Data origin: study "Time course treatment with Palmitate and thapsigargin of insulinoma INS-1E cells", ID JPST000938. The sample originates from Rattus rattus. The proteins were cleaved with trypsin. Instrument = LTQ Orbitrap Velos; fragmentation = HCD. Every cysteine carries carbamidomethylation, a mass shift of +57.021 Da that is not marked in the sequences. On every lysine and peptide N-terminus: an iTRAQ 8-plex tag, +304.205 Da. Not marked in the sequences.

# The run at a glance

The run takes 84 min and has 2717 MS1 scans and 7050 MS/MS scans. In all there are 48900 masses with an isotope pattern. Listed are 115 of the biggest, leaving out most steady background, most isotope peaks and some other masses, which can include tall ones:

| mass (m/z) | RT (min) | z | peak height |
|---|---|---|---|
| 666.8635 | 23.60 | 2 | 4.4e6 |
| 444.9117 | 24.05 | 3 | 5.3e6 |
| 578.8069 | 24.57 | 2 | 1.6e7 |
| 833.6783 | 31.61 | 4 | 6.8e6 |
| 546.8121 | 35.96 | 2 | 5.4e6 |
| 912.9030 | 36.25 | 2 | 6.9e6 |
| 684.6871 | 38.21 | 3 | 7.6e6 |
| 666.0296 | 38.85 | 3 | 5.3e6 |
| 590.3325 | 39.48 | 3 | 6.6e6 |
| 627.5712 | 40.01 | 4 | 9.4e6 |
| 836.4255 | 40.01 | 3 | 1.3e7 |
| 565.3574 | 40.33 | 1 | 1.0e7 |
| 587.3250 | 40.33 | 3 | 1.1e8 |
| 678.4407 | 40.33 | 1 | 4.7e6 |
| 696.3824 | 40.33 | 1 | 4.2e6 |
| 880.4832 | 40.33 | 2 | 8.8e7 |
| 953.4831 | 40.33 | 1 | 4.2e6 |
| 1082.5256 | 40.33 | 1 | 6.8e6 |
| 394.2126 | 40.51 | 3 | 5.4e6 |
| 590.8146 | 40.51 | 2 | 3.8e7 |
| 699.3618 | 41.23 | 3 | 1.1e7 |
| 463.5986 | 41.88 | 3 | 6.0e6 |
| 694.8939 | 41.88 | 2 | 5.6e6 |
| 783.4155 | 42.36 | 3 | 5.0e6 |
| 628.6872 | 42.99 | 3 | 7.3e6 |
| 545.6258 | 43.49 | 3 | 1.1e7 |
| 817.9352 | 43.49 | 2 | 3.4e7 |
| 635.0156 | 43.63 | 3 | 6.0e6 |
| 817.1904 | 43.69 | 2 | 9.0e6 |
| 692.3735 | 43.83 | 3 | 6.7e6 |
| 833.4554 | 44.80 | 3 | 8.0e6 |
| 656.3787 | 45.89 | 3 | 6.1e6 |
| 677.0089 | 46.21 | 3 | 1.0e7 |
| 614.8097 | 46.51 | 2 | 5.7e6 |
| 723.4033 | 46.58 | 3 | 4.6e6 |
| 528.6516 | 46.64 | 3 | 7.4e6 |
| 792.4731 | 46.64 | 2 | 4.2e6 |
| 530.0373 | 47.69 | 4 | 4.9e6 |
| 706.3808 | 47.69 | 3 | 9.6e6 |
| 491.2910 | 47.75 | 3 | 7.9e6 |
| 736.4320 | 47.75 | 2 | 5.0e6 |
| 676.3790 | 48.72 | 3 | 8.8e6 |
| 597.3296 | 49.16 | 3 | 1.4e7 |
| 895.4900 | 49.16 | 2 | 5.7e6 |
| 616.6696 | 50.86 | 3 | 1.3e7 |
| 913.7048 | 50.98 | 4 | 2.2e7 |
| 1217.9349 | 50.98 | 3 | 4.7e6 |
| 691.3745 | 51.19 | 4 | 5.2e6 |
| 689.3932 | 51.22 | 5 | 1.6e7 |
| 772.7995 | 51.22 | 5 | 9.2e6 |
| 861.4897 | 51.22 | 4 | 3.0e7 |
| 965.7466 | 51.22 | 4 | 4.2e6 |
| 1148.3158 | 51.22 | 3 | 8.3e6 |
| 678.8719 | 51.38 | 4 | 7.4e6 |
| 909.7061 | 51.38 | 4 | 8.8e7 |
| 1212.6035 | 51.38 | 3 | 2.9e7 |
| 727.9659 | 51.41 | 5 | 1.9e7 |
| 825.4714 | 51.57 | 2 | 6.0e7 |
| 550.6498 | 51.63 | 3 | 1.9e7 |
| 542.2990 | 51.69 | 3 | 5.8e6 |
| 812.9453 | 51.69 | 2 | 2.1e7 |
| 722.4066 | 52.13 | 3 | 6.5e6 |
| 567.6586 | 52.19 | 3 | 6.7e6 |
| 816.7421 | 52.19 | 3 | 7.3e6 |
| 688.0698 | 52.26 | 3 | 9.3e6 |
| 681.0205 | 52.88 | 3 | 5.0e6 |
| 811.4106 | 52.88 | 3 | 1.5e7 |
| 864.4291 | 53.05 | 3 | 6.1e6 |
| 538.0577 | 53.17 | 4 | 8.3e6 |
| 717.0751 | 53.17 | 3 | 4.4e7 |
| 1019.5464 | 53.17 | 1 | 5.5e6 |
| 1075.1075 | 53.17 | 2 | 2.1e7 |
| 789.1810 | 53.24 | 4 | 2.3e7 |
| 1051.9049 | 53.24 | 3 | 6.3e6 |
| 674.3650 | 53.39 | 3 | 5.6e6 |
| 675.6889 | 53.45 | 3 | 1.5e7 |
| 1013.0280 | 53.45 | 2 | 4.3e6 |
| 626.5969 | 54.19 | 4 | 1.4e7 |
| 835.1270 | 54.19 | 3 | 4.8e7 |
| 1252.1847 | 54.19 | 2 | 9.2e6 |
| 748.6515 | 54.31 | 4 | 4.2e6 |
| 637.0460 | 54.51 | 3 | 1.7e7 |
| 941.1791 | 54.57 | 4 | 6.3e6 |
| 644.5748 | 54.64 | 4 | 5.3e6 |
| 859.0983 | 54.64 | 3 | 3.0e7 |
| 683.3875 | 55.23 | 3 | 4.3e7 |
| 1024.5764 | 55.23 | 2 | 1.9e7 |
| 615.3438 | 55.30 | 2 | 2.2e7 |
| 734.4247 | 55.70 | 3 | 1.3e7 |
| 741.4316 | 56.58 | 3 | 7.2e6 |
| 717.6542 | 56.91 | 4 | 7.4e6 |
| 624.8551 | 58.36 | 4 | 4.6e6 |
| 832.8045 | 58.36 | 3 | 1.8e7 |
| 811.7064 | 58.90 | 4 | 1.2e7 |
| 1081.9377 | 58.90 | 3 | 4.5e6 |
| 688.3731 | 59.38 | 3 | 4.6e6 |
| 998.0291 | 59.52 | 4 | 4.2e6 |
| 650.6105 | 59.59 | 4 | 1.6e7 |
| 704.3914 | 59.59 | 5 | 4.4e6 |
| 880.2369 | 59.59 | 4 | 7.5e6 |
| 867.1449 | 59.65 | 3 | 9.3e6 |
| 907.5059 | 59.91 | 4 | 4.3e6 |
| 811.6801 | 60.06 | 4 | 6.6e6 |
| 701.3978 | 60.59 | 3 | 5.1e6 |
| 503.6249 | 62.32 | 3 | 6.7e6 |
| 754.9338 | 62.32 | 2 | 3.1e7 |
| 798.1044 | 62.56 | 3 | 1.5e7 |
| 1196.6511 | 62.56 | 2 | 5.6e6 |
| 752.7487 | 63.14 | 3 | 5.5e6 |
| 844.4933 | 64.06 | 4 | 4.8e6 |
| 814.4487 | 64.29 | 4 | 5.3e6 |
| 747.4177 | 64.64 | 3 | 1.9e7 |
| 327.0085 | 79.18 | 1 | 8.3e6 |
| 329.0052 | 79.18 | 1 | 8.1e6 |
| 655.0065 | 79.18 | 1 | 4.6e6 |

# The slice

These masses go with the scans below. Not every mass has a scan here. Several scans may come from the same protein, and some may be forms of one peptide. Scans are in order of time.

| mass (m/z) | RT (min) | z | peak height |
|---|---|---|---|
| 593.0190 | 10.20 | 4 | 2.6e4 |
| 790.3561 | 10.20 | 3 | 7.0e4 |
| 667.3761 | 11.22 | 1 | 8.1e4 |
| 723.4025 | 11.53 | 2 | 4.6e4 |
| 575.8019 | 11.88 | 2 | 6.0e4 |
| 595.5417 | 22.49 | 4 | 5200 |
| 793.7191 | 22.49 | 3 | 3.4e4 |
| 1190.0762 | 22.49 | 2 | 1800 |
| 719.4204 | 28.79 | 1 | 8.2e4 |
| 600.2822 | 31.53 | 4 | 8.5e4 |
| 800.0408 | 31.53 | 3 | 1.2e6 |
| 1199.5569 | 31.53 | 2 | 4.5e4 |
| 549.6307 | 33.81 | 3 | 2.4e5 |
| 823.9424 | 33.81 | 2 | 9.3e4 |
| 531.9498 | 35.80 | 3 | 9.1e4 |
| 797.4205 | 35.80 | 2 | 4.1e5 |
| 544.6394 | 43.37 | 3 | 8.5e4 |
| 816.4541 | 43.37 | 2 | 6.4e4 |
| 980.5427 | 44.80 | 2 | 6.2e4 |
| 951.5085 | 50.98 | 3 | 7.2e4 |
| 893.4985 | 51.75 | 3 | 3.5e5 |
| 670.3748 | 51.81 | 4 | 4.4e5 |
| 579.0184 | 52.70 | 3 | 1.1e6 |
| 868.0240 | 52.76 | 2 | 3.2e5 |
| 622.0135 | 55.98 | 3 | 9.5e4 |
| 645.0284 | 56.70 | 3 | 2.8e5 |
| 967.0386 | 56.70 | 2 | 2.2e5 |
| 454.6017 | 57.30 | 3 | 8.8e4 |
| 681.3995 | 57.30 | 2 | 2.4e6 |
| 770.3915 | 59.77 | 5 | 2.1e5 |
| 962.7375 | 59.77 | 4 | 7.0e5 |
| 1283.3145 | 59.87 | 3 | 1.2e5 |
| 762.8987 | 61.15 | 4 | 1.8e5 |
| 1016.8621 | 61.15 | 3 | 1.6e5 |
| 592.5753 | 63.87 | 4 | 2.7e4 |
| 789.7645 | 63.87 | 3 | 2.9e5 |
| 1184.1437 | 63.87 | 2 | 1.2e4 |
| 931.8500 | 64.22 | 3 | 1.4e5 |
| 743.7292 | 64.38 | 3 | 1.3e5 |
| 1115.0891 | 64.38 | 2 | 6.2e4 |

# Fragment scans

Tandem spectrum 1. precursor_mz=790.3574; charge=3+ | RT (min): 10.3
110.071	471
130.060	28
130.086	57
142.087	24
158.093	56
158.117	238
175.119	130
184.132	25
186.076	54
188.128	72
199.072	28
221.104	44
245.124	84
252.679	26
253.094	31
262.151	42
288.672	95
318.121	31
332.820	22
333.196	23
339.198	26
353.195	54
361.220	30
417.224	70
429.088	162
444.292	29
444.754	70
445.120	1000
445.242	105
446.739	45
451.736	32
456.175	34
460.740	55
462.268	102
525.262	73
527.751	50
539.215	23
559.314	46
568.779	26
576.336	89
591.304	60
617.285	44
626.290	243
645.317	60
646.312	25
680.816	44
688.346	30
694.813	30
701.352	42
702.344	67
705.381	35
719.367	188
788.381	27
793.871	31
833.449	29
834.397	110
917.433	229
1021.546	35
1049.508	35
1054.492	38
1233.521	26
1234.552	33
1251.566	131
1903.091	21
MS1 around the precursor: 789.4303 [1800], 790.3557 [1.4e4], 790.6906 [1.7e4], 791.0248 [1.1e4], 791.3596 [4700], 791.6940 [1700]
Peptide: RDEQSESDHM[Oxidation]DQETVSR
Conf.: 0.99
Other candidates: none in contention
From: Protein MON2 homolog (Mon2, D3ZCG3, Rattus norvegicus)
Assigned peaks: immonium H at 110.071 | y1-NH3 at 158.093 | y1 at 175.119 | y2-NH3 at 245.124 | DH internal at 253.094 | y2 at 262.151 | b2++ at 288.672 | b3++ at 353.195 | y3 at 361.220 | b4++ at 417.224 | y4-NH3 at 445.242 | b5-H2O++ at 451.736 | b5++ at 460.740 | y4 at 462.268 | b6++ at 525.262 | b2-NH3 at 559.314 | b7++ at 568.779 | b2 at 576.336 | y5 at 591.304 | b8++ at 626.290 | b3-NH3 at 688.346 | b9++ at 694.813 | y6-H2O at 701.352 | y6-NH3 at 702.344 | b3 at 705.381 | y6 at 719.367 | b4 at 833.449 | y7 at 834.397 | y8-CH4SO at 917.433 | b6 at 1049.508 | y9-CH4SO at 1054.492 | y10 at 1233.521 | b8-NH3 at 1234.552 | b8 at 1251.566

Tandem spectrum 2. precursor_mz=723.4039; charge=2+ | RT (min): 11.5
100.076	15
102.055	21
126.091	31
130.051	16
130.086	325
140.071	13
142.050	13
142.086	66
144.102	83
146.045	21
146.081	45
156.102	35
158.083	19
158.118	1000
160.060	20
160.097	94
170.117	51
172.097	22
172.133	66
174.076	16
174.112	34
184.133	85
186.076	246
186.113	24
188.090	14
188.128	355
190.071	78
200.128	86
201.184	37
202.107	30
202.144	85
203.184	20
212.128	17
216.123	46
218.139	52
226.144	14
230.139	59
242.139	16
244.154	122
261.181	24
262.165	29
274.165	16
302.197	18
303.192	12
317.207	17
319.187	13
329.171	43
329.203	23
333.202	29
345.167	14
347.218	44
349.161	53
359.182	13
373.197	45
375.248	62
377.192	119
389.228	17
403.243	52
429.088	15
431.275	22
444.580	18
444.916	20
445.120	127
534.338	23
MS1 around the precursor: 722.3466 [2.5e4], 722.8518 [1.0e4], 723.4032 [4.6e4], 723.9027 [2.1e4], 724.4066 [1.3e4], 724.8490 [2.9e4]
Peptide: unknown

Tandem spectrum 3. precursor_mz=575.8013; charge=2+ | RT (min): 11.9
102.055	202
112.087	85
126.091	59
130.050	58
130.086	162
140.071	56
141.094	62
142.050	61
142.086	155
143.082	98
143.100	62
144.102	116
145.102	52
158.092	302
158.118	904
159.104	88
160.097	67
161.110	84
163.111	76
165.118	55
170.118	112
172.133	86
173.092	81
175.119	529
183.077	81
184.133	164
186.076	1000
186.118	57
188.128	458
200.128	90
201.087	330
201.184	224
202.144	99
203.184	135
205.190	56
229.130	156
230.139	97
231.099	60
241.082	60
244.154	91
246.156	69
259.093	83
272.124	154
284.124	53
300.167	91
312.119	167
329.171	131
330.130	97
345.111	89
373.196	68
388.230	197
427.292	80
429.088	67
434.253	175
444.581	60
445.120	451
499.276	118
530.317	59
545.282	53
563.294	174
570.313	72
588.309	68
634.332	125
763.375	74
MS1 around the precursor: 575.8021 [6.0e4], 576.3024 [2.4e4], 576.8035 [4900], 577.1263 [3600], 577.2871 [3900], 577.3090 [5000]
Peptide: EEAEAAAR
Conf.: 0.95
Other candidates: none in contention
From: Neurofilament heavy polypeptide (Nefh, P16884, Rattus norvegicus)
Assigned peaks: immonium E at 102.055 | immonium R-NH3 at 112.087 | y1-NH3 at 158.092 | y1 at 175.119 | y2-NH3 at 229.130 | y2 at 246.156 | AEA internal at 272.124 | y3-NH3 at 300.167 | EAE-H2O internal at 312.119 | EAE internal at 330.130 | y4 at 388.230 | b1 at 434.253 | b2-H2O at 545.282 | b2 at 563.294 | y6 at 588.309 | b3 at 634.332 | b4 at 763.375

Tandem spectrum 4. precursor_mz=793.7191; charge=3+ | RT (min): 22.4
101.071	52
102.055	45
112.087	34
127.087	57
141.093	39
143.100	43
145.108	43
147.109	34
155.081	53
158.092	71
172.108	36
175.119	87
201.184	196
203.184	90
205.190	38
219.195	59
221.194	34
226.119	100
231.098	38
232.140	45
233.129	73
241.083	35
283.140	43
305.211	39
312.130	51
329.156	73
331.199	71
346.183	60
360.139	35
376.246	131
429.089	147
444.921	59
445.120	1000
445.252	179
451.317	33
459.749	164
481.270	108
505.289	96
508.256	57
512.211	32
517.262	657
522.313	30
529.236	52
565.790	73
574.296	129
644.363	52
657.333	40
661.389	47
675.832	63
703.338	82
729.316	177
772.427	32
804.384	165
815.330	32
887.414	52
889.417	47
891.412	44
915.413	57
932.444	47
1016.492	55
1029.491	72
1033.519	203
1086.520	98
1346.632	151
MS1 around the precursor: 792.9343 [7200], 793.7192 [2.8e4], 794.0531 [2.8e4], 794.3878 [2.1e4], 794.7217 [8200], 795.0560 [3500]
Peptide: AERQEDPYGPQTEEVNGR
Conf.: 0.99
Other candidates: none in contention
From: NF-kappa-B-repressing factor (Nkrf, A0A0U1RRZ3, Rattus norvegicus)
Assigned peaks: immonium Q at 101.071 | immonium E at 102.055 | immonium R-NH3 at 112.087 | GP-CO internal at 127.087 | GP internal at 155.081 | y1-NH3 at 158.092 | y1 at 175.119 | PQ internal at 226.119 | TE internal at 231.098 | y2 at 232.140 | GPQ internal at 283.140 | intact tag at 305.211 | y3-NH3 at 329.156 | b3++ at 331.199 | y3 at 346.183 | TEE internal at 360.139 | b1 at 376.246 | y4 at 445.252 | b5++ at 459.749 | b2 at 505.289 | b6-H2O++ at 508.256 | b6++ at 517.262 | RQED internal at 529.236 | b7++ at 565.790 | y5 at 574.296 | b3-NH3 at 644.363 | b3 at 661.389 | b9++ at 675.832 | y6 at 703.338 | b4-NH3 at 772.427 | y7 at 804.384 | y8-NH3 at 915.413 | y8 at 932.444 | b6-NH3 at 1016.492 | y9 at 1029.491 | b6 at 1033.519 | y10 at 1086.520 | y12 at 1346.632

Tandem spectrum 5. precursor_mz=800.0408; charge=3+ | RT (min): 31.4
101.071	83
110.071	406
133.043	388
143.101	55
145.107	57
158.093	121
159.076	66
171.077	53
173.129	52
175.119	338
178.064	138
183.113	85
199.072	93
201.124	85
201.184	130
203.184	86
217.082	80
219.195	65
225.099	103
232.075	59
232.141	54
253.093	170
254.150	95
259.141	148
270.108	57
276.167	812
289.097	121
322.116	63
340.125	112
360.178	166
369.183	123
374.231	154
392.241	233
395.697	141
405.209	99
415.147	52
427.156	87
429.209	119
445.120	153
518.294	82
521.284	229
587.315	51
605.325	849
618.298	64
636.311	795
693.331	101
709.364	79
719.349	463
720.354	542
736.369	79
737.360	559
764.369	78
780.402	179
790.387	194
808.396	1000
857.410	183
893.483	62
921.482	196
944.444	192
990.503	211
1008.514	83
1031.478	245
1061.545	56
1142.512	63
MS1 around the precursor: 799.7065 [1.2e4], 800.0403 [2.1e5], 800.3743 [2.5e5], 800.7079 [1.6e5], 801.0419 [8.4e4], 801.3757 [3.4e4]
Peptide: SEDTALSACQSSHDSLETR
Conf.: 0.99
Other candidates: none in contention
From: Similar to sphingosine kinase type 1-interacting protein (Predicted) (Sphkap, A6JWC2, Rattus norvegicus)
Assigned peaks: immonium Q at 101.071 | immonium H at 110.071 | immonium C(cam) at 133.043 | y1-NH3 at 158.093 | SA internal at 159.076 | LS-CO internal at 173.129 | y1 at 175.119 | LS-H2O internal at 183.113 | DT-H2O internal at 199.072 | LS internal at 201.124 | DT internal at 217.082 | SH internal at 225.099 | AC internal at 232.075 | HD internal at 253.093 | y2-NH3 at 259.141 | y2 at 276.167 | CQ internal at 289.097 | SHD-H2O internal at 322.116 | SHD internal at 340.125 | b1 at 392.241 | y3 at 405.209 | SSHD internal at 427.156 | y7++ at 429.209 | y4 at 518.294 | b2 at 521.284 | y5-H2O at 587.315 | y5 at 605.325 | b3-H2O at 618.298 | b3 at 636.311 | a4 at 709.364 | b4-H2O at 719.349 | y6 at 720.354 | b4 at 737.360 | a5 at 780.402 | b5-H2O at 790.387 | b5 at 808.396 | y7 at 857.410 | a6 at 893.483 | b6 at 921.482 | y8 at 944.444 | b7-H2O at 990.503 | b7 at 1008.514 | y9 at 1031.478 | b8-H2O at 1061.545 | y10-NH3 at 1142.512

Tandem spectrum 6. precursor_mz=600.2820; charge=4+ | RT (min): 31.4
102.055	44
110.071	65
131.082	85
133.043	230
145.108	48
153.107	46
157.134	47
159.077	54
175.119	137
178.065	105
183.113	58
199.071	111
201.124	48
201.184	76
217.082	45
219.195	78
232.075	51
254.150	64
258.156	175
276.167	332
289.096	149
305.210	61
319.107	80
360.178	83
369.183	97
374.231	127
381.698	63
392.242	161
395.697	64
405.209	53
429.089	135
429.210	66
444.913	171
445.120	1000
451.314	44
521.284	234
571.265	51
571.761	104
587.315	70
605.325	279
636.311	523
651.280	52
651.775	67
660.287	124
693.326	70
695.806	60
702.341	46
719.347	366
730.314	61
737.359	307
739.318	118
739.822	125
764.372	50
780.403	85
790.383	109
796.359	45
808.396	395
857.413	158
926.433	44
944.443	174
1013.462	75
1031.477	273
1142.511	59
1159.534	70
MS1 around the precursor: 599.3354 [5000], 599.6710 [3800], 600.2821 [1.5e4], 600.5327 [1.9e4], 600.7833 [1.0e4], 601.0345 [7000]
Same neutral mass as scan 5, at another charge and at about the same time. The peaks in common include scan 5's y1, y2, y3, y5, y7, y7++, y8 and y9.
Peptide: SEDTALSACQSSHDSLETR
Conf.: 0.99
Other candidates: none in contention
From: Similar to sphingosine kinase type 1-interacting protein (Predicted) (Sphkap, A6JWC2, Rattus norvegicus)
Assigned peaks: immonium E at 102.055 | immonium H at 110.071 | SA-CO internal at 131.082 | immonium C(cam) at 133.043 | SA internal at 159.077 | y1 at 175.119 | LS-H2O internal at 183.113 | DT-H2O internal at 199.071 | LS internal at 201.124 | DT internal at 217.082 | AC internal at 232.075 | y2-H2O at 258.156 | y2 at 276.167 | CQ internal at 289.096 | intact tag at 305.210 | SAC internal at 319.107 | b1 at 392.242 | y3 at 405.209 | y7++ at 429.210 | b2 at 521.284 | y10-H2O++ at 571.265 | y10-NH3++ at 571.761 | y5-H2O at 587.315 | y5 at 605.325 | b3 at 636.311 | y11-H2O++ at 651.280 | y11-NH3++ at 651.775 | y11++ at 660.287 | y12++ at 695.806 | y6-H2O at 702.341 | b4-H2O at 719.347 | y13-H2O++ at 730.314 | b4 at 737.359 | y13++ at 739.318 | y13++ isotope at 739.822 | a5 at 780.403 | b5-H2O at 790.383 | b5 at 808.396 | y7 at 857.413 | y8-H2O at 926.433 | y8 at 944.443 | y9-H2O at 1013.462 | y9 at 1031.477 | y10-NH3 at 1142.511 | y10 at 1159.534

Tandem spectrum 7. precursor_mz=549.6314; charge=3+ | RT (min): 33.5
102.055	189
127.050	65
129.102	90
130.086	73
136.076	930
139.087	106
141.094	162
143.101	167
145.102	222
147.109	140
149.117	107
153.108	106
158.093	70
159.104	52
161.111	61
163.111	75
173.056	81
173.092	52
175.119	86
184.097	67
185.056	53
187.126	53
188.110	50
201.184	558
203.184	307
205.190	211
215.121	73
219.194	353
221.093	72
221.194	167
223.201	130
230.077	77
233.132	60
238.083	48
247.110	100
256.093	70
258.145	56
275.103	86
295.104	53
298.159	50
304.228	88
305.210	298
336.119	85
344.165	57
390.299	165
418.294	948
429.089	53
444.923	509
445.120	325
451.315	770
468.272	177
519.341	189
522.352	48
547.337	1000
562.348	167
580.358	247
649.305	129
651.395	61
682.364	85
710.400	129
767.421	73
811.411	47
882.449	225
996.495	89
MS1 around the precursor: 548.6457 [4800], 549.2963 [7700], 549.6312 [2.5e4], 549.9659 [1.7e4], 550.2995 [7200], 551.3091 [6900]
Peptide: LEYGDNAEK
Conf.: 0.99
Other candidates: none in contention
From: RNA transcription, translation and transport factor protein (RGD1304704, A6KKK8, Rattus norvegicus)
Assigned peaks: immonium E at 102.055 | immonium Y at 136.076 | GD internal at 173.056 | YG internal at 221.093 | DN internal at 230.077 | intact tag at 305.210 | YGD internal at 336.119 | a1 at 390.299 | b1 at 418.294 | y1 at 451.315 | a2 at 519.341 | b2 at 547.337 | y2-H2O at 562.348 | y2 at 580.358 | y3 at 651.395 | b3 at 710.400 | b4 at 767.421 | b5 at 882.449 | b6 at 996.495

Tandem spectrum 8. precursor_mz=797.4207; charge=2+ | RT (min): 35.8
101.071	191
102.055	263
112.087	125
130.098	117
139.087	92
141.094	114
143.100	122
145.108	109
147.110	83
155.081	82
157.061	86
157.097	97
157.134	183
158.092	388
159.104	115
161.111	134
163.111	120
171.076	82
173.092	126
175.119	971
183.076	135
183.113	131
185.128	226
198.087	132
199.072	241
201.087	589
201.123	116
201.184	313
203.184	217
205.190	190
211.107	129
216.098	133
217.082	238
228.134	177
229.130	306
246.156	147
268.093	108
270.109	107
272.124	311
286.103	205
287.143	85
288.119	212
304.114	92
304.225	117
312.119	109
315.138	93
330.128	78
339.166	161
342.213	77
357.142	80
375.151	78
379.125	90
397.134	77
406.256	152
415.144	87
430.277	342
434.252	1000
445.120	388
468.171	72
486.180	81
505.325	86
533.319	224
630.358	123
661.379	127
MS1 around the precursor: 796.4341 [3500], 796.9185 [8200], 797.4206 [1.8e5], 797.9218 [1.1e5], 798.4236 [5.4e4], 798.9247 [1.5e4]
Peptide: EVQSSEAEALAR
Conf.: 0.99
Other candidates: none in contention
From: DIRAS family GTPase 2 (Diras2, A0A8I5ZKR8, Rattus norvegicus)
Assigned peaks: immonium Q at 101.071 | immonium E at 102.055 | immonium R-NH3 at 112.087 | y1-NH3 at 158.092 | y1 at 175.119 | y2-NH3 at 229.130 | y2 at 246.156 | SEA-H2O internal at 270.109 | AEA internal at 272.124 | SSE-H2O internal at 286.103 | SEA internal at 288.119 | SSE internal at 304.114 | EAE-H2O internal at 312.119 | EAE internal at 330.128 | y3-NH3 at 342.213 | SSEA internal at 375.151 | a1 at 406.256 | y4 at 430.277 | b1 at 434.252 | a2 at 505.325 | b2 at 533.319 | y6 at 630.358 | b3 at 661.379

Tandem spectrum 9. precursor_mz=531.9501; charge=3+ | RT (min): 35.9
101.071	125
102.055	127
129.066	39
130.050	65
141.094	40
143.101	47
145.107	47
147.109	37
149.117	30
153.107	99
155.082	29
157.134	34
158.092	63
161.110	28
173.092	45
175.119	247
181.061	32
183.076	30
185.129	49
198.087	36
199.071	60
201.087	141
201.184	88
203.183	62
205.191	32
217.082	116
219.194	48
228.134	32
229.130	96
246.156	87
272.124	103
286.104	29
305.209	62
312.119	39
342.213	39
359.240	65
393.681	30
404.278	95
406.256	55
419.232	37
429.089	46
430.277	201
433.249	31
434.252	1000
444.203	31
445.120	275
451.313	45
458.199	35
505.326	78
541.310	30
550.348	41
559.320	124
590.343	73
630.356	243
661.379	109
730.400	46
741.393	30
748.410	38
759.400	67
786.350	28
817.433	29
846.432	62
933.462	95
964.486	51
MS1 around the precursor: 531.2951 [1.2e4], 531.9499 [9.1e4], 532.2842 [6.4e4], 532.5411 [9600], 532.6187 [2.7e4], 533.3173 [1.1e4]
The same neutral mass as scan 8, in a different charge state and at about the same time. The peaks in common include scan 8's b1, b3, y1, y2, y4 and y6.
Peptide: EVQSSEAEALAR
Conf.: 0.99
Other candidates: none in contention
From: DIRAS family GTPase 2 (Diras2, A0A8I5ZKR8, Rattus norvegicus)
Assigned peaks: immonium Q at 101.071 | immonium E at 102.055 | AL-CO internal at 157.134 | y1-NH3 at 158.092 | EA-CO internal at 173.092 | y1 at 175.119 | EA-H2O internal at 183.076 | AL internal at 185.129 | SE-H2O internal at 199.071 | EA internal at 201.087 | SE internal at 217.082 | VQ internal at 228.134 | y2-NH3 at 229.130 | y2 at 246.156 | AEA internal at 272.124 | intact tag at 305.209 | y3-NH3 at 342.213 | y3 at 359.240 | a1 at 406.256 | y4 at 430.277 | b1 at 434.252 | a2 at 505.326 | y5-H2O at 541.310 | y5 at 559.320 | y6 at 630.356 | b3 at 661.379 | b4-H2O at 730.400 | y7-H2O at 741.393 | b4 at 748.410 | y7 at 759.400 | b5-H2O at 817.433 | y8 at 846.432 | y9 at 933.462 | b6 at 964.486

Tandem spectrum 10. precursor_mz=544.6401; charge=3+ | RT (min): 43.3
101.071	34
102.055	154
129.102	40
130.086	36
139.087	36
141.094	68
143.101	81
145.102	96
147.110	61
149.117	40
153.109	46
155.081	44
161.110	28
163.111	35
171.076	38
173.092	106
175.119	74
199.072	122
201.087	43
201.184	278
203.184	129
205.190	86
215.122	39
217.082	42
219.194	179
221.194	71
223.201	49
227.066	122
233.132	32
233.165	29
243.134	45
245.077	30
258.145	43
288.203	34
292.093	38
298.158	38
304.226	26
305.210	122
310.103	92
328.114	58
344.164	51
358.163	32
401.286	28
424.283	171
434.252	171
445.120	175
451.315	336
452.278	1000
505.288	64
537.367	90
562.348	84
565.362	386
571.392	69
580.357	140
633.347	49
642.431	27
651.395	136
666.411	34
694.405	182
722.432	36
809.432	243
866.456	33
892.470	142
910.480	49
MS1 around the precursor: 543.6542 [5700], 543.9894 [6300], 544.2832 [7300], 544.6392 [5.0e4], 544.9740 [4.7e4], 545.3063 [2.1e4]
Peptide: FIEDTAAEK
Conf.: 0.99
Other candidates: none in contention
From: Aminoacylase-1A (Acy1a, Q6AYS7, Rattus norvegicus)
Assigned peaks: immonium E at 102.055 | TA-H2O internal at 155.081 | TA internal at 173.092 | DT-H2O internal at 199.072 | AE internal at 201.087 | DT internal at 217.082 | ED-H2O internal at 227.066 | IE internal at 243.134 | ED internal at 245.077 | intact tag at 305.210 | IED internal at 358.163 | a1 at 424.283 | y1 at 451.315 | b1 at 452.278 | a2 at 537.367 | y2-H2O at 562.348 | b2 at 565.362 | y2 at 580.357 | y3 at 651.395 | a3 at 666.411 | b3 at 694.405 | y4 at 722.432 | b4 at 809.432 | b5-H2O at 892.470 | b5 at 910.480

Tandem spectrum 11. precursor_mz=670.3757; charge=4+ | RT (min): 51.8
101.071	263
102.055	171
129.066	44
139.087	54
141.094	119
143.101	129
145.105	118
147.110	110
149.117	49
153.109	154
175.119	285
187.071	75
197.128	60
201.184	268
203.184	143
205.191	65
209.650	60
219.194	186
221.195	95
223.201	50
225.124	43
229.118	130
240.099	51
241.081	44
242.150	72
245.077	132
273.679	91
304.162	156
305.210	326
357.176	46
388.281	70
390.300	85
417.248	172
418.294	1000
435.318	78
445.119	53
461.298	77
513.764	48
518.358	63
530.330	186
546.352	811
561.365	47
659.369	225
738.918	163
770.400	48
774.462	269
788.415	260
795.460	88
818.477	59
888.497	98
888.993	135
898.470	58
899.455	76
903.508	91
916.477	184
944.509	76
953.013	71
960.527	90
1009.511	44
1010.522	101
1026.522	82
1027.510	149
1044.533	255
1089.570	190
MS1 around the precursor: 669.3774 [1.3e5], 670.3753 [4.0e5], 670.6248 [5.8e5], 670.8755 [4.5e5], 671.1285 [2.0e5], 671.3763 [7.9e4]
Peptide: LQLDEGELKQQEELIER
Conf.: 0.99
Other candidates: none in contention
From: Polypeptide N-acetylgalactosaminyltransferase (Galnt4, Q3KR95, Rattus norvegicus)
Assigned peaks: immonium Q at 101.071 | immonium E at 102.055 | y1 at 175.119 | EG internal at 187.071 | LD internal at 229.118 | QL internal at 242.150 | DE internal at 245.077 | y2 at 304.162 | intact tag at 305.210 | QLD internal at 357.176 | a1 at 390.300 | y3 at 417.248 | b1 at 418.294 | y8-H2O++ at 513.764 | a2 at 518.358 | y4 at 530.330 | b2 at 546.352 | KQ internal at 561.365 | y5 at 659.369 | y9++ at 738.918 | y6-H2O at 770.400 | b4 at 774.462 | y6 at 788.415 | y10++ at 795.460 | KQQE internal at 818.477 | y12++ at 888.497 | y12++ isotope at 888.993 | y7-H2O at 898.470 | y7-NH3 at 899.455 | b5 at 903.508 | y7 at 916.477 | y13-NH3++ at 944.509 | y13++ at 953.013 | b6 at 960.527 | y8-H2O at 1026.522 | y8-NH3 at 1027.510 | y8 at 1044.533 | b7 at 1089.570

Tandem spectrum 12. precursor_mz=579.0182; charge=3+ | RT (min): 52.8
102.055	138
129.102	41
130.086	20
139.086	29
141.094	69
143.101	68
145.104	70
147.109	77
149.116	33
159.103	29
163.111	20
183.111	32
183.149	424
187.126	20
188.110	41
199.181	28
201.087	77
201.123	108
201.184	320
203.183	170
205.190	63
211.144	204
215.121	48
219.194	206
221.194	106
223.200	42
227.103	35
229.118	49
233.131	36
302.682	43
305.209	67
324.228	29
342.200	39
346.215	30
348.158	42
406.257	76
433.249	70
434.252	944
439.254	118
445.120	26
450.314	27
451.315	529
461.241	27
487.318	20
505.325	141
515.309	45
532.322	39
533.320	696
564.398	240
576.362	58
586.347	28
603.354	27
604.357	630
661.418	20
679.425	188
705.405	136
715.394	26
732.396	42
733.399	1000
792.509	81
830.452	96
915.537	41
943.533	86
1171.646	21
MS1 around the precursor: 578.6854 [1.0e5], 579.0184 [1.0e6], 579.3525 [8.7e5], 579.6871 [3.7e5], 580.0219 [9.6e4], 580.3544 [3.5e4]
Peptide: EVAEPLLDLK
Conf.: 0.99
Other candidates: none in contention
From: Formin homology 2 domain containing 3 (Fhod3, F1LRX2, Rattus norvegicus)
Assigned peaks: immonium E at 102.055 | PL-CO internal at 183.149 | AE internal at 201.087 | LD-CO internal at 201.123 | PL internal at 211.144 | EP internal at 227.103 | LD internal at 229.118 | intact tag at 305.209 | PLL internal at 324.228 | LLD internal at 342.200 | a1 at 406.257 | b1 at 434.252 | PLLD internal at 439.254 | y1 at 451.315 | a2 at 505.325 | b2-H2O at 515.309 | b2 at 533.320 | y2 at 564.398 | a3 at 576.362 | b3-H2O at 586.347 | b3 at 604.357 | y3-H2O at 661.418 | y3 at 679.425 | a4 at 705.405 | b4-H2O at 715.394 | b4 at 733.399 | y4 at 792.509 | b5 at 830.452 | a6 at 915.537 | b6 at 943.533 | b8 at 1171.646

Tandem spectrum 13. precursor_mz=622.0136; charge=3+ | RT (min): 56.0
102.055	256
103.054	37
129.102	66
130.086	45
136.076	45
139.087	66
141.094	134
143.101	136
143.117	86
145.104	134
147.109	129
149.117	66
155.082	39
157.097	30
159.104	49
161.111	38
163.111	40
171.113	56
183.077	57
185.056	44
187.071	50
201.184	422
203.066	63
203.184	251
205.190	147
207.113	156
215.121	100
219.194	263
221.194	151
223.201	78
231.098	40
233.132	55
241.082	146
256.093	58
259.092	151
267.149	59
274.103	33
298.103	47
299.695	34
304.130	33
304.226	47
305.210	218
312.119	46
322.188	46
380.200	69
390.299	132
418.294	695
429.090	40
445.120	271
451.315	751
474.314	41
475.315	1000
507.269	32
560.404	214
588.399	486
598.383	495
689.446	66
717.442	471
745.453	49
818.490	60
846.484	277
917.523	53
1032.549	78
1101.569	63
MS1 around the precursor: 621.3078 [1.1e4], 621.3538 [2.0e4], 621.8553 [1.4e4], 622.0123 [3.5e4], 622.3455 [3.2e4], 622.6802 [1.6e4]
Peptide: IGIEEADSFFK
Conf.: 0.99
Other candidates: none in contention
From: Hermansky-Pudlak syndrome 3 protein homolog (Hps3, A0A8I5ZU61, Rattus norvegicus)
Assigned peaks: immonium E at 102.055 | GI-CO internal at 143.117 | GI internal at 171.113 | DS-H2O internal at 185.056 | AD internal at 187.071 | DS internal at 203.066 | EE-CO internal at 231.098 | EE-H2O internal at 241.082 | ADS-H2O internal at 256.093 | EE internal at 259.092 | ADS internal at 274.103 | y2++ at 299.695 | intact tag at 305.210 | a1 at 390.299 | b1 at 418.294 | y1 at 451.315 | b2 at 475.315 | a3 at 560.404 | b3 at 588.399 | y2 at 598.383 | a4 at 689.446 | b4 at 717.442 | y3 at 745.453 | a5 at 818.490 | b5 at 846.484 | b6 at 917.523 | b7 at 1032.549 | b8-H2O at 1101.569

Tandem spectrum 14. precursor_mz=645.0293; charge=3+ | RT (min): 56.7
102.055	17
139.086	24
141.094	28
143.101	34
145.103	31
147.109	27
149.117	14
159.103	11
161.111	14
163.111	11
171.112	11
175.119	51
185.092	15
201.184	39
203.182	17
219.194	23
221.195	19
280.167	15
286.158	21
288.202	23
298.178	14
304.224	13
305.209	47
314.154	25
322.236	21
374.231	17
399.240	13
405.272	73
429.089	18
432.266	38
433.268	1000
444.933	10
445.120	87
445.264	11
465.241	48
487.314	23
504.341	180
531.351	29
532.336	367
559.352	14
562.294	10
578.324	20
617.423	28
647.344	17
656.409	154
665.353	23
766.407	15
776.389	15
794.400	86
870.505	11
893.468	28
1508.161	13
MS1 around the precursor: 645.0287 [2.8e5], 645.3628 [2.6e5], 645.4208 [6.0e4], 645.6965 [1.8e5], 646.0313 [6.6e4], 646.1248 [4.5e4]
Peptide: CLSEVVAVDPSILAR
Conf.: 0.99
Other candidates: none in contention
From: Nipped-B protein (Nipbl, A0A0G2K0J4, Rattus norvegicus)
Assigned peaks: immonium E at 102.055 | y1 at 175.119 | intact tag at 305.209 | b1 at 465.241 | y5 at 559.352 | b2 at 578.324 | b3-H2O at 647.344 | y6 at 656.409 | b3 at 665.353 | a4 at 766.407 | b4-H2O at 776.389 | b4 at 794.400 | y8 at 870.505 | b5 at 893.468

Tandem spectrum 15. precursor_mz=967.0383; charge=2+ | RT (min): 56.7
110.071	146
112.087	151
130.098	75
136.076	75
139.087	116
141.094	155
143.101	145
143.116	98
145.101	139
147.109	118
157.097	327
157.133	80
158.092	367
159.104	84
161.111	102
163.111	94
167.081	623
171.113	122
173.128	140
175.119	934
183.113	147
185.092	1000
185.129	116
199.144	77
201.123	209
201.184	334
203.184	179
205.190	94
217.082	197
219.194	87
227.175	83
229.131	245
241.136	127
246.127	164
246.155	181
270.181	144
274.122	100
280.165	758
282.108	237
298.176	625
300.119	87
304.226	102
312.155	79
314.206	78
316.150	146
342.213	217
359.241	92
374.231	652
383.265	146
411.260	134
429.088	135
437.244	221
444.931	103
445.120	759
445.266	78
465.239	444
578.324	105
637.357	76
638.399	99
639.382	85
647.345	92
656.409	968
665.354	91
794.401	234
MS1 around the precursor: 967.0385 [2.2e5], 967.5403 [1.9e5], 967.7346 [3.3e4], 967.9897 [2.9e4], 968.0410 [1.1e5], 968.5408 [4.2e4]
Same neutral mass as scan 14, at another charge and at about the same time. Shared peaks include that scan's b1, b2, b3, b4, y1 and y6.
Peptide: CLSEVVAVDPSILAR
Conf.: 0.99
Other candidates: none in contention
From: Nipped-B protein (Nipbl, A0A0G2K0J4, Rattus norvegicus)
Assigned peaks: immonium R-NH3 at 112.087 | y1-NH3 at 158.092 | y1 at 175.119 | y2-NH3 at 229.131 | y2 at 246.155 | VVA internal at 270.181 | PSI-H2O internal at 280.165 | DPS-H2O internal at 282.108 | PSI internal at 298.176 | DPS internal at 300.119 | VDP internal at 312.155 | SIL internal at 314.206 | SEV internal at 316.150 | y3-NH3 at 342.213 | y3 at 359.241 | PSIL internal at 411.260 | a1 at 437.244 | b1 at 465.239 | b2 at 578.324 | a3 at 637.357 | y6-H2O at 638.399 | y6-NH3 at 639.382 | b3-H2O at 647.345 | y6 at 656.409 | b3 at 665.354 | b4 at 794.401

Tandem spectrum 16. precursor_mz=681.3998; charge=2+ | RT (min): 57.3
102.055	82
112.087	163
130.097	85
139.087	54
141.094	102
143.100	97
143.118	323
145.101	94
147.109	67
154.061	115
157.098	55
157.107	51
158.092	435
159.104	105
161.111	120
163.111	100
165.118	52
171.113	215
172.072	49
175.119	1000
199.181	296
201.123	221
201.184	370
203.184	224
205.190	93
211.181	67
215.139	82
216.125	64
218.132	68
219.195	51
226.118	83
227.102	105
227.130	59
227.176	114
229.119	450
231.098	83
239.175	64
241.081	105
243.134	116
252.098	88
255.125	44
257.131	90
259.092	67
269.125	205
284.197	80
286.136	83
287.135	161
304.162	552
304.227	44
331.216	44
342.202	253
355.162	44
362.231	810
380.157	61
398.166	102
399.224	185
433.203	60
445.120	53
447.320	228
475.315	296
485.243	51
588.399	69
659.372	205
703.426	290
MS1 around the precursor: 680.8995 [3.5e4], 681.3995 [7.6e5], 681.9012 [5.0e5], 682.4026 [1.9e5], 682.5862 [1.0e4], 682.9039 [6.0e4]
Peptide: GIIDLIEER
Conf.: 0.99
Other candidates: none in contention
From: Elongation factor G, mitochondrial (Gfm1, Q07803, Rattus norvegicus)
Assigned peaks: immonium E at 102.055 | immonium R-NH3 at 112.087 | y1-H2O at 157.107 | y1-NH3 at 158.092 | y1 at 175.119 | II-CO internal at 199.181 | ID-CO internal at 201.123 | IE-CO internal at 215.139 | II internal at 227.176 | ID internal at 229.119 | EE-CO internal at 231.098 | EE-H2O internal at 241.081 | IE internal at 243.134 | EE internal at 259.092 | y2-NH3 at 287.135 | y2 at 304.162 | IID internal at 342.202 | b1 at 362.231 | y3 at 433.203 | a2 at 447.320 | b2 at 475.315 | b3 at 588.399 | y5 at 659.372 | b4 at 703.426

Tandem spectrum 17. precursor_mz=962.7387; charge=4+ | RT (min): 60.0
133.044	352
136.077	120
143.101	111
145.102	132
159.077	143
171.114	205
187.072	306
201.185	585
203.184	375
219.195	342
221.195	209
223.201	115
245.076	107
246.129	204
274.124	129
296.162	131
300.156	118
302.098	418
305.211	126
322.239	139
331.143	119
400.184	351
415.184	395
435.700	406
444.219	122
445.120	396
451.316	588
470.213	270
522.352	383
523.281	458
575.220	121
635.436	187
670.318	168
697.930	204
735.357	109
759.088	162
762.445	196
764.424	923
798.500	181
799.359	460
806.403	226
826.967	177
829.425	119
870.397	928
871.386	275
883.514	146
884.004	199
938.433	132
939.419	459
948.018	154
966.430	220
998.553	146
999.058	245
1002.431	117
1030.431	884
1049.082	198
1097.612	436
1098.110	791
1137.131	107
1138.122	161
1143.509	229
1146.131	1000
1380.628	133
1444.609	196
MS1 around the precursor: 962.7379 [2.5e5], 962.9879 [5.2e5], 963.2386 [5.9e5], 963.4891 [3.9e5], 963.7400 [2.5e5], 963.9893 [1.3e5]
Peptide: W[Dioxidation]M[Oxidation]EACLGEDLPPTTELEEGLRNGVYLAK
Conf.: 0.90
Other candidates: none in contention
From: IQ motif containing GTPase activating protein 1 (Iqgap1, A0A8I6AJK7, Rattus norvegicus)
Assigned peaks: immonium C(cam) at 133.044 | immonium Y at 136.077 | GE-CO internal at 159.077 | LG internal at 171.114 | GE internal at 187.072 | ED internal at 245.076 | CL-CO internal at 246.129 | CL internal at 274.124 | PPT internal at 296.162 | LGE internal at 300.156 | GED internal at 302.098 | intact tag at 305.211 | CLG internal at 331.143 | LGED internal at 415.184 | y1 at 451.316 | y2 at 522.352 | b1 at 523.281 | y3 at 635.436 | b2 at 670.318 | y10++ at 697.930 | b3-CH4SO at 735.357 | y11++ at 762.445 | y18+++ at 764.424 | y4 at 798.500 | b3 at 799.359 | b4-CH4SO at 806.403 | y12++ at 826.967 | b4 at 870.397 | b4 isotope at 871.386 | y13++ at 883.514 | y13++ isotope at 884.004 | y14++ at 948.018 | b5-CH4SO at 966.430 | y15++ at 998.553 | y15++ isotope at 999.058 | a5 at 1002.431 | b5 at 1030.431 | y16++ at 1049.082 | y17++ at 1097.612 | y17++ isotope at 1098.110 | y18-H2O++ at 1137.131 | b6 at 1143.509 | y18++ at 1146.131 | b9 at 1444.609

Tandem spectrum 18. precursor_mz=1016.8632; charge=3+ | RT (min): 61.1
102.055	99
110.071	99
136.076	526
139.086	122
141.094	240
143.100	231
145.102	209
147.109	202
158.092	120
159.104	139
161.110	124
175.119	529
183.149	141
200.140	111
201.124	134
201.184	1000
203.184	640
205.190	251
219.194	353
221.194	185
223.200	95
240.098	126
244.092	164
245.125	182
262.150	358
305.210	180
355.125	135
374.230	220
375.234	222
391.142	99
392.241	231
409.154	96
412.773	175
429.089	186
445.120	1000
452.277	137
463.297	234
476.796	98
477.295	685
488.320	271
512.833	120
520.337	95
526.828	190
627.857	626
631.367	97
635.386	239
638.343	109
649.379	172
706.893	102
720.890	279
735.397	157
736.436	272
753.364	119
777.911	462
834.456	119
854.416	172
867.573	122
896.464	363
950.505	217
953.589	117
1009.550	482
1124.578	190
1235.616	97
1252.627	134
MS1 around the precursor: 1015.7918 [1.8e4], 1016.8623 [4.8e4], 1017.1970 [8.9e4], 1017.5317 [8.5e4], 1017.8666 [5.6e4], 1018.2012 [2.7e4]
Peptide: SKEVSDGENLEQDLCTFLISR
Conf.: 0.99
Other candidates: none in contention
From: Phosphatidylinositol 3-kinase catalytic subunit type 3 (Pik3c3, O88763, Rattus norvegicus)
Assigned peaks: immonium E at 102.055 | y1-NH3 at 158.092 | y1 at 175.119 | IS internal at 201.124 | EN internal at 244.092 | y2-NH3 at 245.125 | y2 at 262.150 | intact tag at 305.210 | y3 at 375.234 | CTF-H2O internal at 391.142 | b1 at 392.241 | CTF internal at 409.154 | b2++ at 412.773 | b3++ at 477.295 | y4 at 488.320 | b4++ at 526.828 | b6++ at 627.857 | y5 at 635.386 | b8++ at 720.890 | y6 at 736.436 | b9++ at 777.911 | b10++ at 834.456 | y7 at 896.464 | b3 at 953.589 | y8 at 1009.550 | y9 at 1124.578 | y10-NH3 at 1235.616 | y10 at 1252.627

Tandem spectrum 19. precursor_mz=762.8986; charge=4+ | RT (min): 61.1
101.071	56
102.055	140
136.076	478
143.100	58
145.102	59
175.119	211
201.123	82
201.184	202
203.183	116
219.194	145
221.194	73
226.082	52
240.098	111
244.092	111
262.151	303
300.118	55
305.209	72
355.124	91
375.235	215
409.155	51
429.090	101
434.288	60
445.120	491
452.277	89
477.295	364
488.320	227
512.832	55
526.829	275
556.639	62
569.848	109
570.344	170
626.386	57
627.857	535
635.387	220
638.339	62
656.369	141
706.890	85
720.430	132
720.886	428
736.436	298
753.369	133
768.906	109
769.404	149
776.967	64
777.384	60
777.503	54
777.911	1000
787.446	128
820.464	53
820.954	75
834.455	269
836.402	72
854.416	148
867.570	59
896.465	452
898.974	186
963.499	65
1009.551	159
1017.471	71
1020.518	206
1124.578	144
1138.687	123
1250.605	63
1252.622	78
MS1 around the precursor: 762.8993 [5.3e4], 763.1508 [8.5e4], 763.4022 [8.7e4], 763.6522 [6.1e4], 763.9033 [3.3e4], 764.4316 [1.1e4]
Same neutral mass as scan 18, in a different charge state and at about the same time. The peaks in common include scan 18's y3, y4, y5, y6, y7, y8, y9 and y10.
Peptide: SKEVSDGENLEQDLCTFLISR
Conf.: 0.99
Other candidates: none in contention
From: Phosphatidylinositol 3-kinase catalytic subunit type 3 (Pik3c3, O88763, Rattus norvegicus)
Assigned peaks: immonium Q at 101.071 | immonium E at 102.055 | y1 at 175.119 | IS internal at 201.123 | EN-H2O internal at 226.082 | EN internal at 244.092 | y2 at 262.151 | intact tag at 305.209 | y3 at 375.235 | CTF internal at 409.155 | b3++ at 477.295 | y4 at 488.320 | b4++ at 526.829 | b5++ at 570.344 | b6++ at 627.857 | y5 at 635.387 | b7++ at 656.369 | b8++ at 720.886 | y6 at 736.436 | b9-H2O++ at 768.906 | b9-NH3++ at 769.404 | b9++ at 777.911 | b10++ at 834.455 | y7 at 896.465 | b11++ at 898.974 | y8 at 1009.551 | b13++ at 1020.518 | y9 at 1124.578 | y10 at 1252.622
Likely interfering peptide: FADDTYTESYISTIGVDFKIR, charge 4, m/z 763.15; its peaks: b3 at 638.339 | b4 at 753.369 | b5 at 854.416 | y4 at 867.570 | b6 at 1017.471 | y7 at 1138.687

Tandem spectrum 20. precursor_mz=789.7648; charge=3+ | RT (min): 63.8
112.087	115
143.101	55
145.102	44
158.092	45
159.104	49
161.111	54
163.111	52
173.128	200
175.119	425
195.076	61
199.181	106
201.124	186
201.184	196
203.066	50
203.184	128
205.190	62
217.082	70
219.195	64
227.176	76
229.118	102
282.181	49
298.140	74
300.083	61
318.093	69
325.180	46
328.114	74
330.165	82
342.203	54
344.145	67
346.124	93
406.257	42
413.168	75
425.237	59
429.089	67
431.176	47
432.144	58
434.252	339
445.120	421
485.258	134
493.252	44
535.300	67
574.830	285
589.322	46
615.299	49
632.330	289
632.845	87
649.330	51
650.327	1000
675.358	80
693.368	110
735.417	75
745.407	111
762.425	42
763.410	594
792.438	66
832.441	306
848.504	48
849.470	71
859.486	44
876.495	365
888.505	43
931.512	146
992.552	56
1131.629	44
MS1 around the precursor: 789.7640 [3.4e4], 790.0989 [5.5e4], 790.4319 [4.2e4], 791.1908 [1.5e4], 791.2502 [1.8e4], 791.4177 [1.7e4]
Peptide: ETDLLLDDSLVSLFGNRR
Conf.: 0.99
Other candidates: none in contention
From: Peroxiredoxin-5, mitochondrial (Prdx5, Q9R063, Rattus norvegicus)
Assigned peaks: immonium R-NH3 at 112.087 | y1-NH3 at 158.092 | SL-CO internal at 173.128 | y1 at 175.119 | LL-CO internal at 199.181 | SL internal at 201.124 | DS internal at 203.066 | TD internal at 217.082 | LL internal at 227.176 | DL internal at 229.118 | DDS-H2O internal at 300.083 | DDS internal at 318.093 | y5++ at 325.180 | TDL internal at 330.165 | DLL internal at 342.203 | LDD internal at 344.145 | a1 at 406.257 | y7++ at 425.237 | LDDS internal at 431.176 | b1 at 434.252 | y4-NH3 at 485.258 | b2 at 535.300 | y10++ at 574.830 | y11++ at 632.330 | b3 at 650.327 | a4 at 735.417 | b4-H2O at 745.407 | y6 at 762.425 | b4 at 763.410 | y7-NH3 at 832.441 | a5 at 848.504 | y7 at 849.470 | y15++ at 859.486 | b5 at 876.495 | y8-NH3 at 931.512 | y10-NH3 at 1131.629

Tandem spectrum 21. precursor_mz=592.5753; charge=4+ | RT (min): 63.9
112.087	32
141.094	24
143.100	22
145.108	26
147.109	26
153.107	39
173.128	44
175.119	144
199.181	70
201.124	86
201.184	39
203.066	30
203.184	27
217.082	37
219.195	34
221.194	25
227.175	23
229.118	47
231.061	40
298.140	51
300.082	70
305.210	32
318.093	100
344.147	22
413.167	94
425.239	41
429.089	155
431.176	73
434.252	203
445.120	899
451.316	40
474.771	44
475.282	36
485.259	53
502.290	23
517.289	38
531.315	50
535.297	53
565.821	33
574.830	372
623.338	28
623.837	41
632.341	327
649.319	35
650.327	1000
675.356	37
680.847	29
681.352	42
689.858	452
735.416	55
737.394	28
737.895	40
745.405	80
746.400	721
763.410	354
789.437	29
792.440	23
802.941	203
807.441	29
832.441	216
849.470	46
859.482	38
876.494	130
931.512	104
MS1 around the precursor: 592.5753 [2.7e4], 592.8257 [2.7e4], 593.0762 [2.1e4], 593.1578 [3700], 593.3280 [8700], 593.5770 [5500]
The same neutral mass as scan 20, in a different charge state and at about the same time. Shared peaks include that scan's b4, b5, y1, y7, y7++, y10++, y11++ and y15++.
Peptide: ETDLLLDDSLVSLFGNRR
Conf.: 0.99
Other candidates: none in contention
From: Peroxiredoxin-5, mitochondrial (Prdx5, Q9R063, Rattus norvegicus)
Assigned peaks: immonium R-NH3 at 112.087 | SL-CO internal at 173.128 | y1 at 175.119 | LL-CO internal at 199.181 | SL internal at 201.124 | DS internal at 203.066 | TD internal at 217.082 | LL internal at 227.175 | DL internal at 229.118 | DD internal at 231.061 | DDS-H2O internal at 300.082 | intact tag at 305.210 | DDS internal at 318.093 | LDD internal at 344.147 | y7++ at 425.239 | LDDS internal at 431.176 | b1 at 434.252 | y8++ at 474.771 | y4-NH3 at 485.259 | y4 at 502.290 | b2-H2O at 517.289 | y9++ at 531.315 | b2 at 535.297 | y10-H2O++ at 565.821 | y10++ at 574.830 | y11-H2O++ at 623.338 | y11-NH3++ at 623.837 | y11++ at 632.341 | b3 at 650.327 | y12-H2O++ at 680.847 | y12-NH3++ at 681.352 | y12++ at 689.858 | a4 at 735.416 | y13-H2O++ at 737.394 | y13-NH3++ at 737.895 | b4-H2O at 745.405 | y13++ at 746.400 | b4 at 763.410 | y14++ at 802.941 | y7-NH3 at 832.441 | y7 at 849.470 | y15++ at 859.482 | b5 at 876.494 | y8-NH3 at 931.512

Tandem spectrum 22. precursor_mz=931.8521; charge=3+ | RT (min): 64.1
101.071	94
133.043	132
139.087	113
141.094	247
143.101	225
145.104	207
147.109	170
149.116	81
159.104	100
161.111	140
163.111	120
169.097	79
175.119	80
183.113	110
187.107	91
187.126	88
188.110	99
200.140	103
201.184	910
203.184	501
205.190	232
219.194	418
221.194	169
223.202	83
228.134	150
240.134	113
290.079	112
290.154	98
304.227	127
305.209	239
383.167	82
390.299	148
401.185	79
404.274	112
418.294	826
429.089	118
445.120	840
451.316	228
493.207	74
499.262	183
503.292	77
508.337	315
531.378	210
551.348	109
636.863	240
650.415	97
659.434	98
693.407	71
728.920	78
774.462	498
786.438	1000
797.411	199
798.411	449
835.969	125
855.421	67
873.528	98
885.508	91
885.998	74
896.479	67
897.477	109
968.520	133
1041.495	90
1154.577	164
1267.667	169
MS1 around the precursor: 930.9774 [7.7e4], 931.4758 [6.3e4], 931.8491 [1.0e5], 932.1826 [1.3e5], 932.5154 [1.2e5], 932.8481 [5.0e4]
Peptide: LLQDVRQDLADVVQVCEGK
Conf.: 0.99
Other candidates: none in contention
From: Cytoplasmic dynein 1 heavy chain 1 (Dync1h1, P38650, Rattus norvegicus)
Assigned peaks: immonium Q at 101.071 | immonium C(cam) at 133.043 | intact tag at 305.209 | a1 at 390.299 | b1 at 418.294 | y1 at 451.316 | QDVR internal at 499.262 | y2 at 508.337 | b2 at 531.378 | b8++ at 636.863 | b3 at 659.434 | b9++ at 693.407 | b10++ at 728.920 | b4 at 774.462 | b11++ at 786.438 | y4 at 797.411 | b12++ at 835.969 | b5 at 873.528 | b13++ at 885.508 | b13++ isotope at 885.998 | y5 at 896.479

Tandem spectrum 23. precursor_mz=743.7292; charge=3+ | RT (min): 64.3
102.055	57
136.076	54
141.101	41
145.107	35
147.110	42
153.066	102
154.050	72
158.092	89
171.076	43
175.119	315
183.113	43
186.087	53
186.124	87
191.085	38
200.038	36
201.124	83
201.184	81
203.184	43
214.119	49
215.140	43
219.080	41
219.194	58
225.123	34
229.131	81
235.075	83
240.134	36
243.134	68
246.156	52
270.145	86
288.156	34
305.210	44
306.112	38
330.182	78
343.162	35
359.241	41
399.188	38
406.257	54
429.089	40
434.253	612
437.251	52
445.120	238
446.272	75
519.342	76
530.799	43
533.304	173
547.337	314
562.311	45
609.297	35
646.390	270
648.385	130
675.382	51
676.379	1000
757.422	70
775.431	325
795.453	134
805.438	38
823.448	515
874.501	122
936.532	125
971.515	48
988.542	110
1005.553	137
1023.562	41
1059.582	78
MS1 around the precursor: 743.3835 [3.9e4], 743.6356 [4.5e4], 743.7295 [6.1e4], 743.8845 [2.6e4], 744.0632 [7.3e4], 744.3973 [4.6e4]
Peptide: ELEFLSM[Oxidation]ANVELSSLAR
Conf.: 0.99
Other candidates: none in contention
From: Acidic leucine-rich nuclear phosphoprotein 32 family member E (Anp32e, Q5XIE0, Rattus norvegicus)
Assigned peaks: immonium E at 102.055 | y1-NH3 at 158.092 | y1 at 175.119 | LS-H2O internal at 183.113 | AN internal at 186.087 | NV-CO internal at 186.124 | M[Oxidation]A-CO internal at 191.085 | LS internal at 201.124 | NV internal at 214.119 | LE-CO internal at 215.140 | M[Oxidation]A internal at 219.080 | LE-H2O internal at 225.123 | y2-NH3 at 229.131 | SM[Oxidation] internal at 235.075 | LE internal at 243.134 | y2 at 246.156 | LSS-H2O internal at 270.145 | LSS internal at 288.156 | intact tag at 305.210 | SM[Oxidation]A internal at 306.112 | NVE internal at 343.162 | y3 at 359.241 | a1 at 406.257 | b1 at 434.253 | y4 at 446.272 | a2 at 519.342 | y5 at 533.304 | b2 at 547.337 | y6 at 646.390 | a3 at 648.385 | b3 at 676.379 | y7-H2O at 757.422 | y7 at 775.431 | a4 at 795.453 | b4-H2O at 805.438 | b4 at 823.448 | y8 at 874.501 | b5 at 936.532 | y9-NH3 at 971.515 | y9 at 988.542 | b6-H2O at 1005.553 | b6 at 1023.562 | y10 at 1059.582

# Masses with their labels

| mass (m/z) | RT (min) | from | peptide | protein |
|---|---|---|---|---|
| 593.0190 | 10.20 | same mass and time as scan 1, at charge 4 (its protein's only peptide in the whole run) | RDEQSESDHM[Oxidation]DQETVSR | Mon2 (rests on one peptide) |
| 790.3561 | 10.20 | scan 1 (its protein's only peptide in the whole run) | RDEQSESDHM[Oxidation]DQETVSR | Mon2 (rests on one peptide) |
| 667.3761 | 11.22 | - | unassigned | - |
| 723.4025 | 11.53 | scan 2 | unassigned | - |
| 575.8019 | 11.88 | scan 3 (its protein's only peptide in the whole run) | EEAEAAAR | Nefh (rests on one peptide) |
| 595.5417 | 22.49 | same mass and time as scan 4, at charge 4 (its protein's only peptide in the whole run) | AERQEDPYGPQTEEVNGR | Nkrf (rests on one peptide) |
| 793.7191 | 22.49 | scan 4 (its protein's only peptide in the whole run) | AERQEDPYGPQTEEVNGR | Nkrf (rests on one peptide) |
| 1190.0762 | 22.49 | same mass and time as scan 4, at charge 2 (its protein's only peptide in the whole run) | AERQEDPYGPQTEEVNGR | Nkrf (rests on one peptide) |
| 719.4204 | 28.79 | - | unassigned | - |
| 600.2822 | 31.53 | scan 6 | SEDTALSACQSSHDSLETR | Sphkap |
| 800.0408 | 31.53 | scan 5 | SEDTALSACQSSHDSLETR | Sphkap |
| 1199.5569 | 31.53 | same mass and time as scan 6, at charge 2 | SEDTALSACQSSHDSLETR | Sphkap |
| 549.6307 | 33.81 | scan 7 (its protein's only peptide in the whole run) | LEYGDNAEK | RNA transcription, translation and transport factor protein (A6KKK8) (rests on one peptide) |
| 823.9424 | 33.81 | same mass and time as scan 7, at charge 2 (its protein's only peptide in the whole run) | LEYGDNAEK | RNA transcription, translation and transport factor protein (A6KKK8) (rests on one peptide) |
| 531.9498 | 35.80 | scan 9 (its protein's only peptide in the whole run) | EVQSSEAEALAR | Diras2 (rests on one peptide) |
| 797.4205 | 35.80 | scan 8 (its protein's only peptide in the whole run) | EVQSSEAEALAR | Diras2 (rests on one peptide) |
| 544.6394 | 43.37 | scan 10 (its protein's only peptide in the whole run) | FIEDTAAEK | Acy1a (rests on one peptide) |
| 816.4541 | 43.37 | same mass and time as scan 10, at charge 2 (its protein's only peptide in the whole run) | FIEDTAAEK | Acy1a (rests on one peptide) |
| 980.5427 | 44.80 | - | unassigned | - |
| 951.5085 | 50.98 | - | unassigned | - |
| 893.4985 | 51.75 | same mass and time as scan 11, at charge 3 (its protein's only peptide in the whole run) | LQLDEGELKQQEELIER | Galnt4 (rests on one peptide) |
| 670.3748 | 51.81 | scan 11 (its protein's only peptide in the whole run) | LQLDEGELKQQEELIER | Galnt4 (rests on one peptide) |
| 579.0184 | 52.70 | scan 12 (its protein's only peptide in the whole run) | EVAEPLLDLK | Fhod3 (rests on one peptide) |
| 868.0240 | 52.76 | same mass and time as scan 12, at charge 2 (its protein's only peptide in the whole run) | EVAEPLLDLK | Fhod3 (rests on one peptide) |
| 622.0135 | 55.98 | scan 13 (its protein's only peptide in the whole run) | IGIEEADSFFK | Hps3 (rests on one peptide) |
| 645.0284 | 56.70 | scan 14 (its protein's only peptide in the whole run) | CLSEVVAVDPSILAR | Nipbl (rests on one peptide) |
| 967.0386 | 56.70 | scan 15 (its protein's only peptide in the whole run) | CLSEVVAVDPSILAR | Nipbl (rests on one peptide) |
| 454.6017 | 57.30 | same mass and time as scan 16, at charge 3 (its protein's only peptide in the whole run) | GIIDLIEER | Gfm1 (rests on one peptide) |
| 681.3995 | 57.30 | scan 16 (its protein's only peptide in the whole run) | GIIDLIEER | Gfm1 (rests on one peptide) |
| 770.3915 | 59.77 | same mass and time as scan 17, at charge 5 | W[Dioxidation]M[Oxidation]EACLGEDLPPTTELEEGLRNGVYLAK | Iqgap1 |
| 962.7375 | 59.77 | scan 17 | W[Dioxidation]M[Oxidation]EACLGEDLPPTTELEEGLRNGVYLAK | Iqgap1 |
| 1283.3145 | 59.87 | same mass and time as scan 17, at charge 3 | W[Dioxidation]M[Oxidation]EACLGEDLPPTTELEEGLRNGVYLAK | Iqgap1 |
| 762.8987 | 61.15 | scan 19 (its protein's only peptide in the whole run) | SKEVSDGENLEQDLCTFLISR | Pik3c3 (rests on one peptide) |
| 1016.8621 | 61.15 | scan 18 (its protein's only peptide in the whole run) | SKEVSDGENLEQDLCTFLISR | Pik3c3 (rests on one peptide) |
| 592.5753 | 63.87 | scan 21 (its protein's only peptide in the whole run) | ETDLLLDDSLVSLFGNRR | Prdx5 (rests on one peptide) |
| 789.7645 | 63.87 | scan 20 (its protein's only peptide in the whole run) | ETDLLLDDSLVSLFGNRR | Prdx5 (rests on one peptide) |
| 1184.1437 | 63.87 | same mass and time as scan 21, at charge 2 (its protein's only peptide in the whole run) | ETDLLLDDSLVSLFGNRR | Prdx5 (rests on one peptide) |
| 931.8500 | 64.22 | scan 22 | LLQDVRQDLADVVQVCEGK | Dync1h1 |
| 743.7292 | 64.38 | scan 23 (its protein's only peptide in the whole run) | ELEFLSM[Oxidation]ANVELSSLAR | Anp32e (rests on one peptide) |
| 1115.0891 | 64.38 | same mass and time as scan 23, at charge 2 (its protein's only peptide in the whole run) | ELEFLSM[Oxidation]ANVELSSLAR | Anp32e (rests on one peptide) |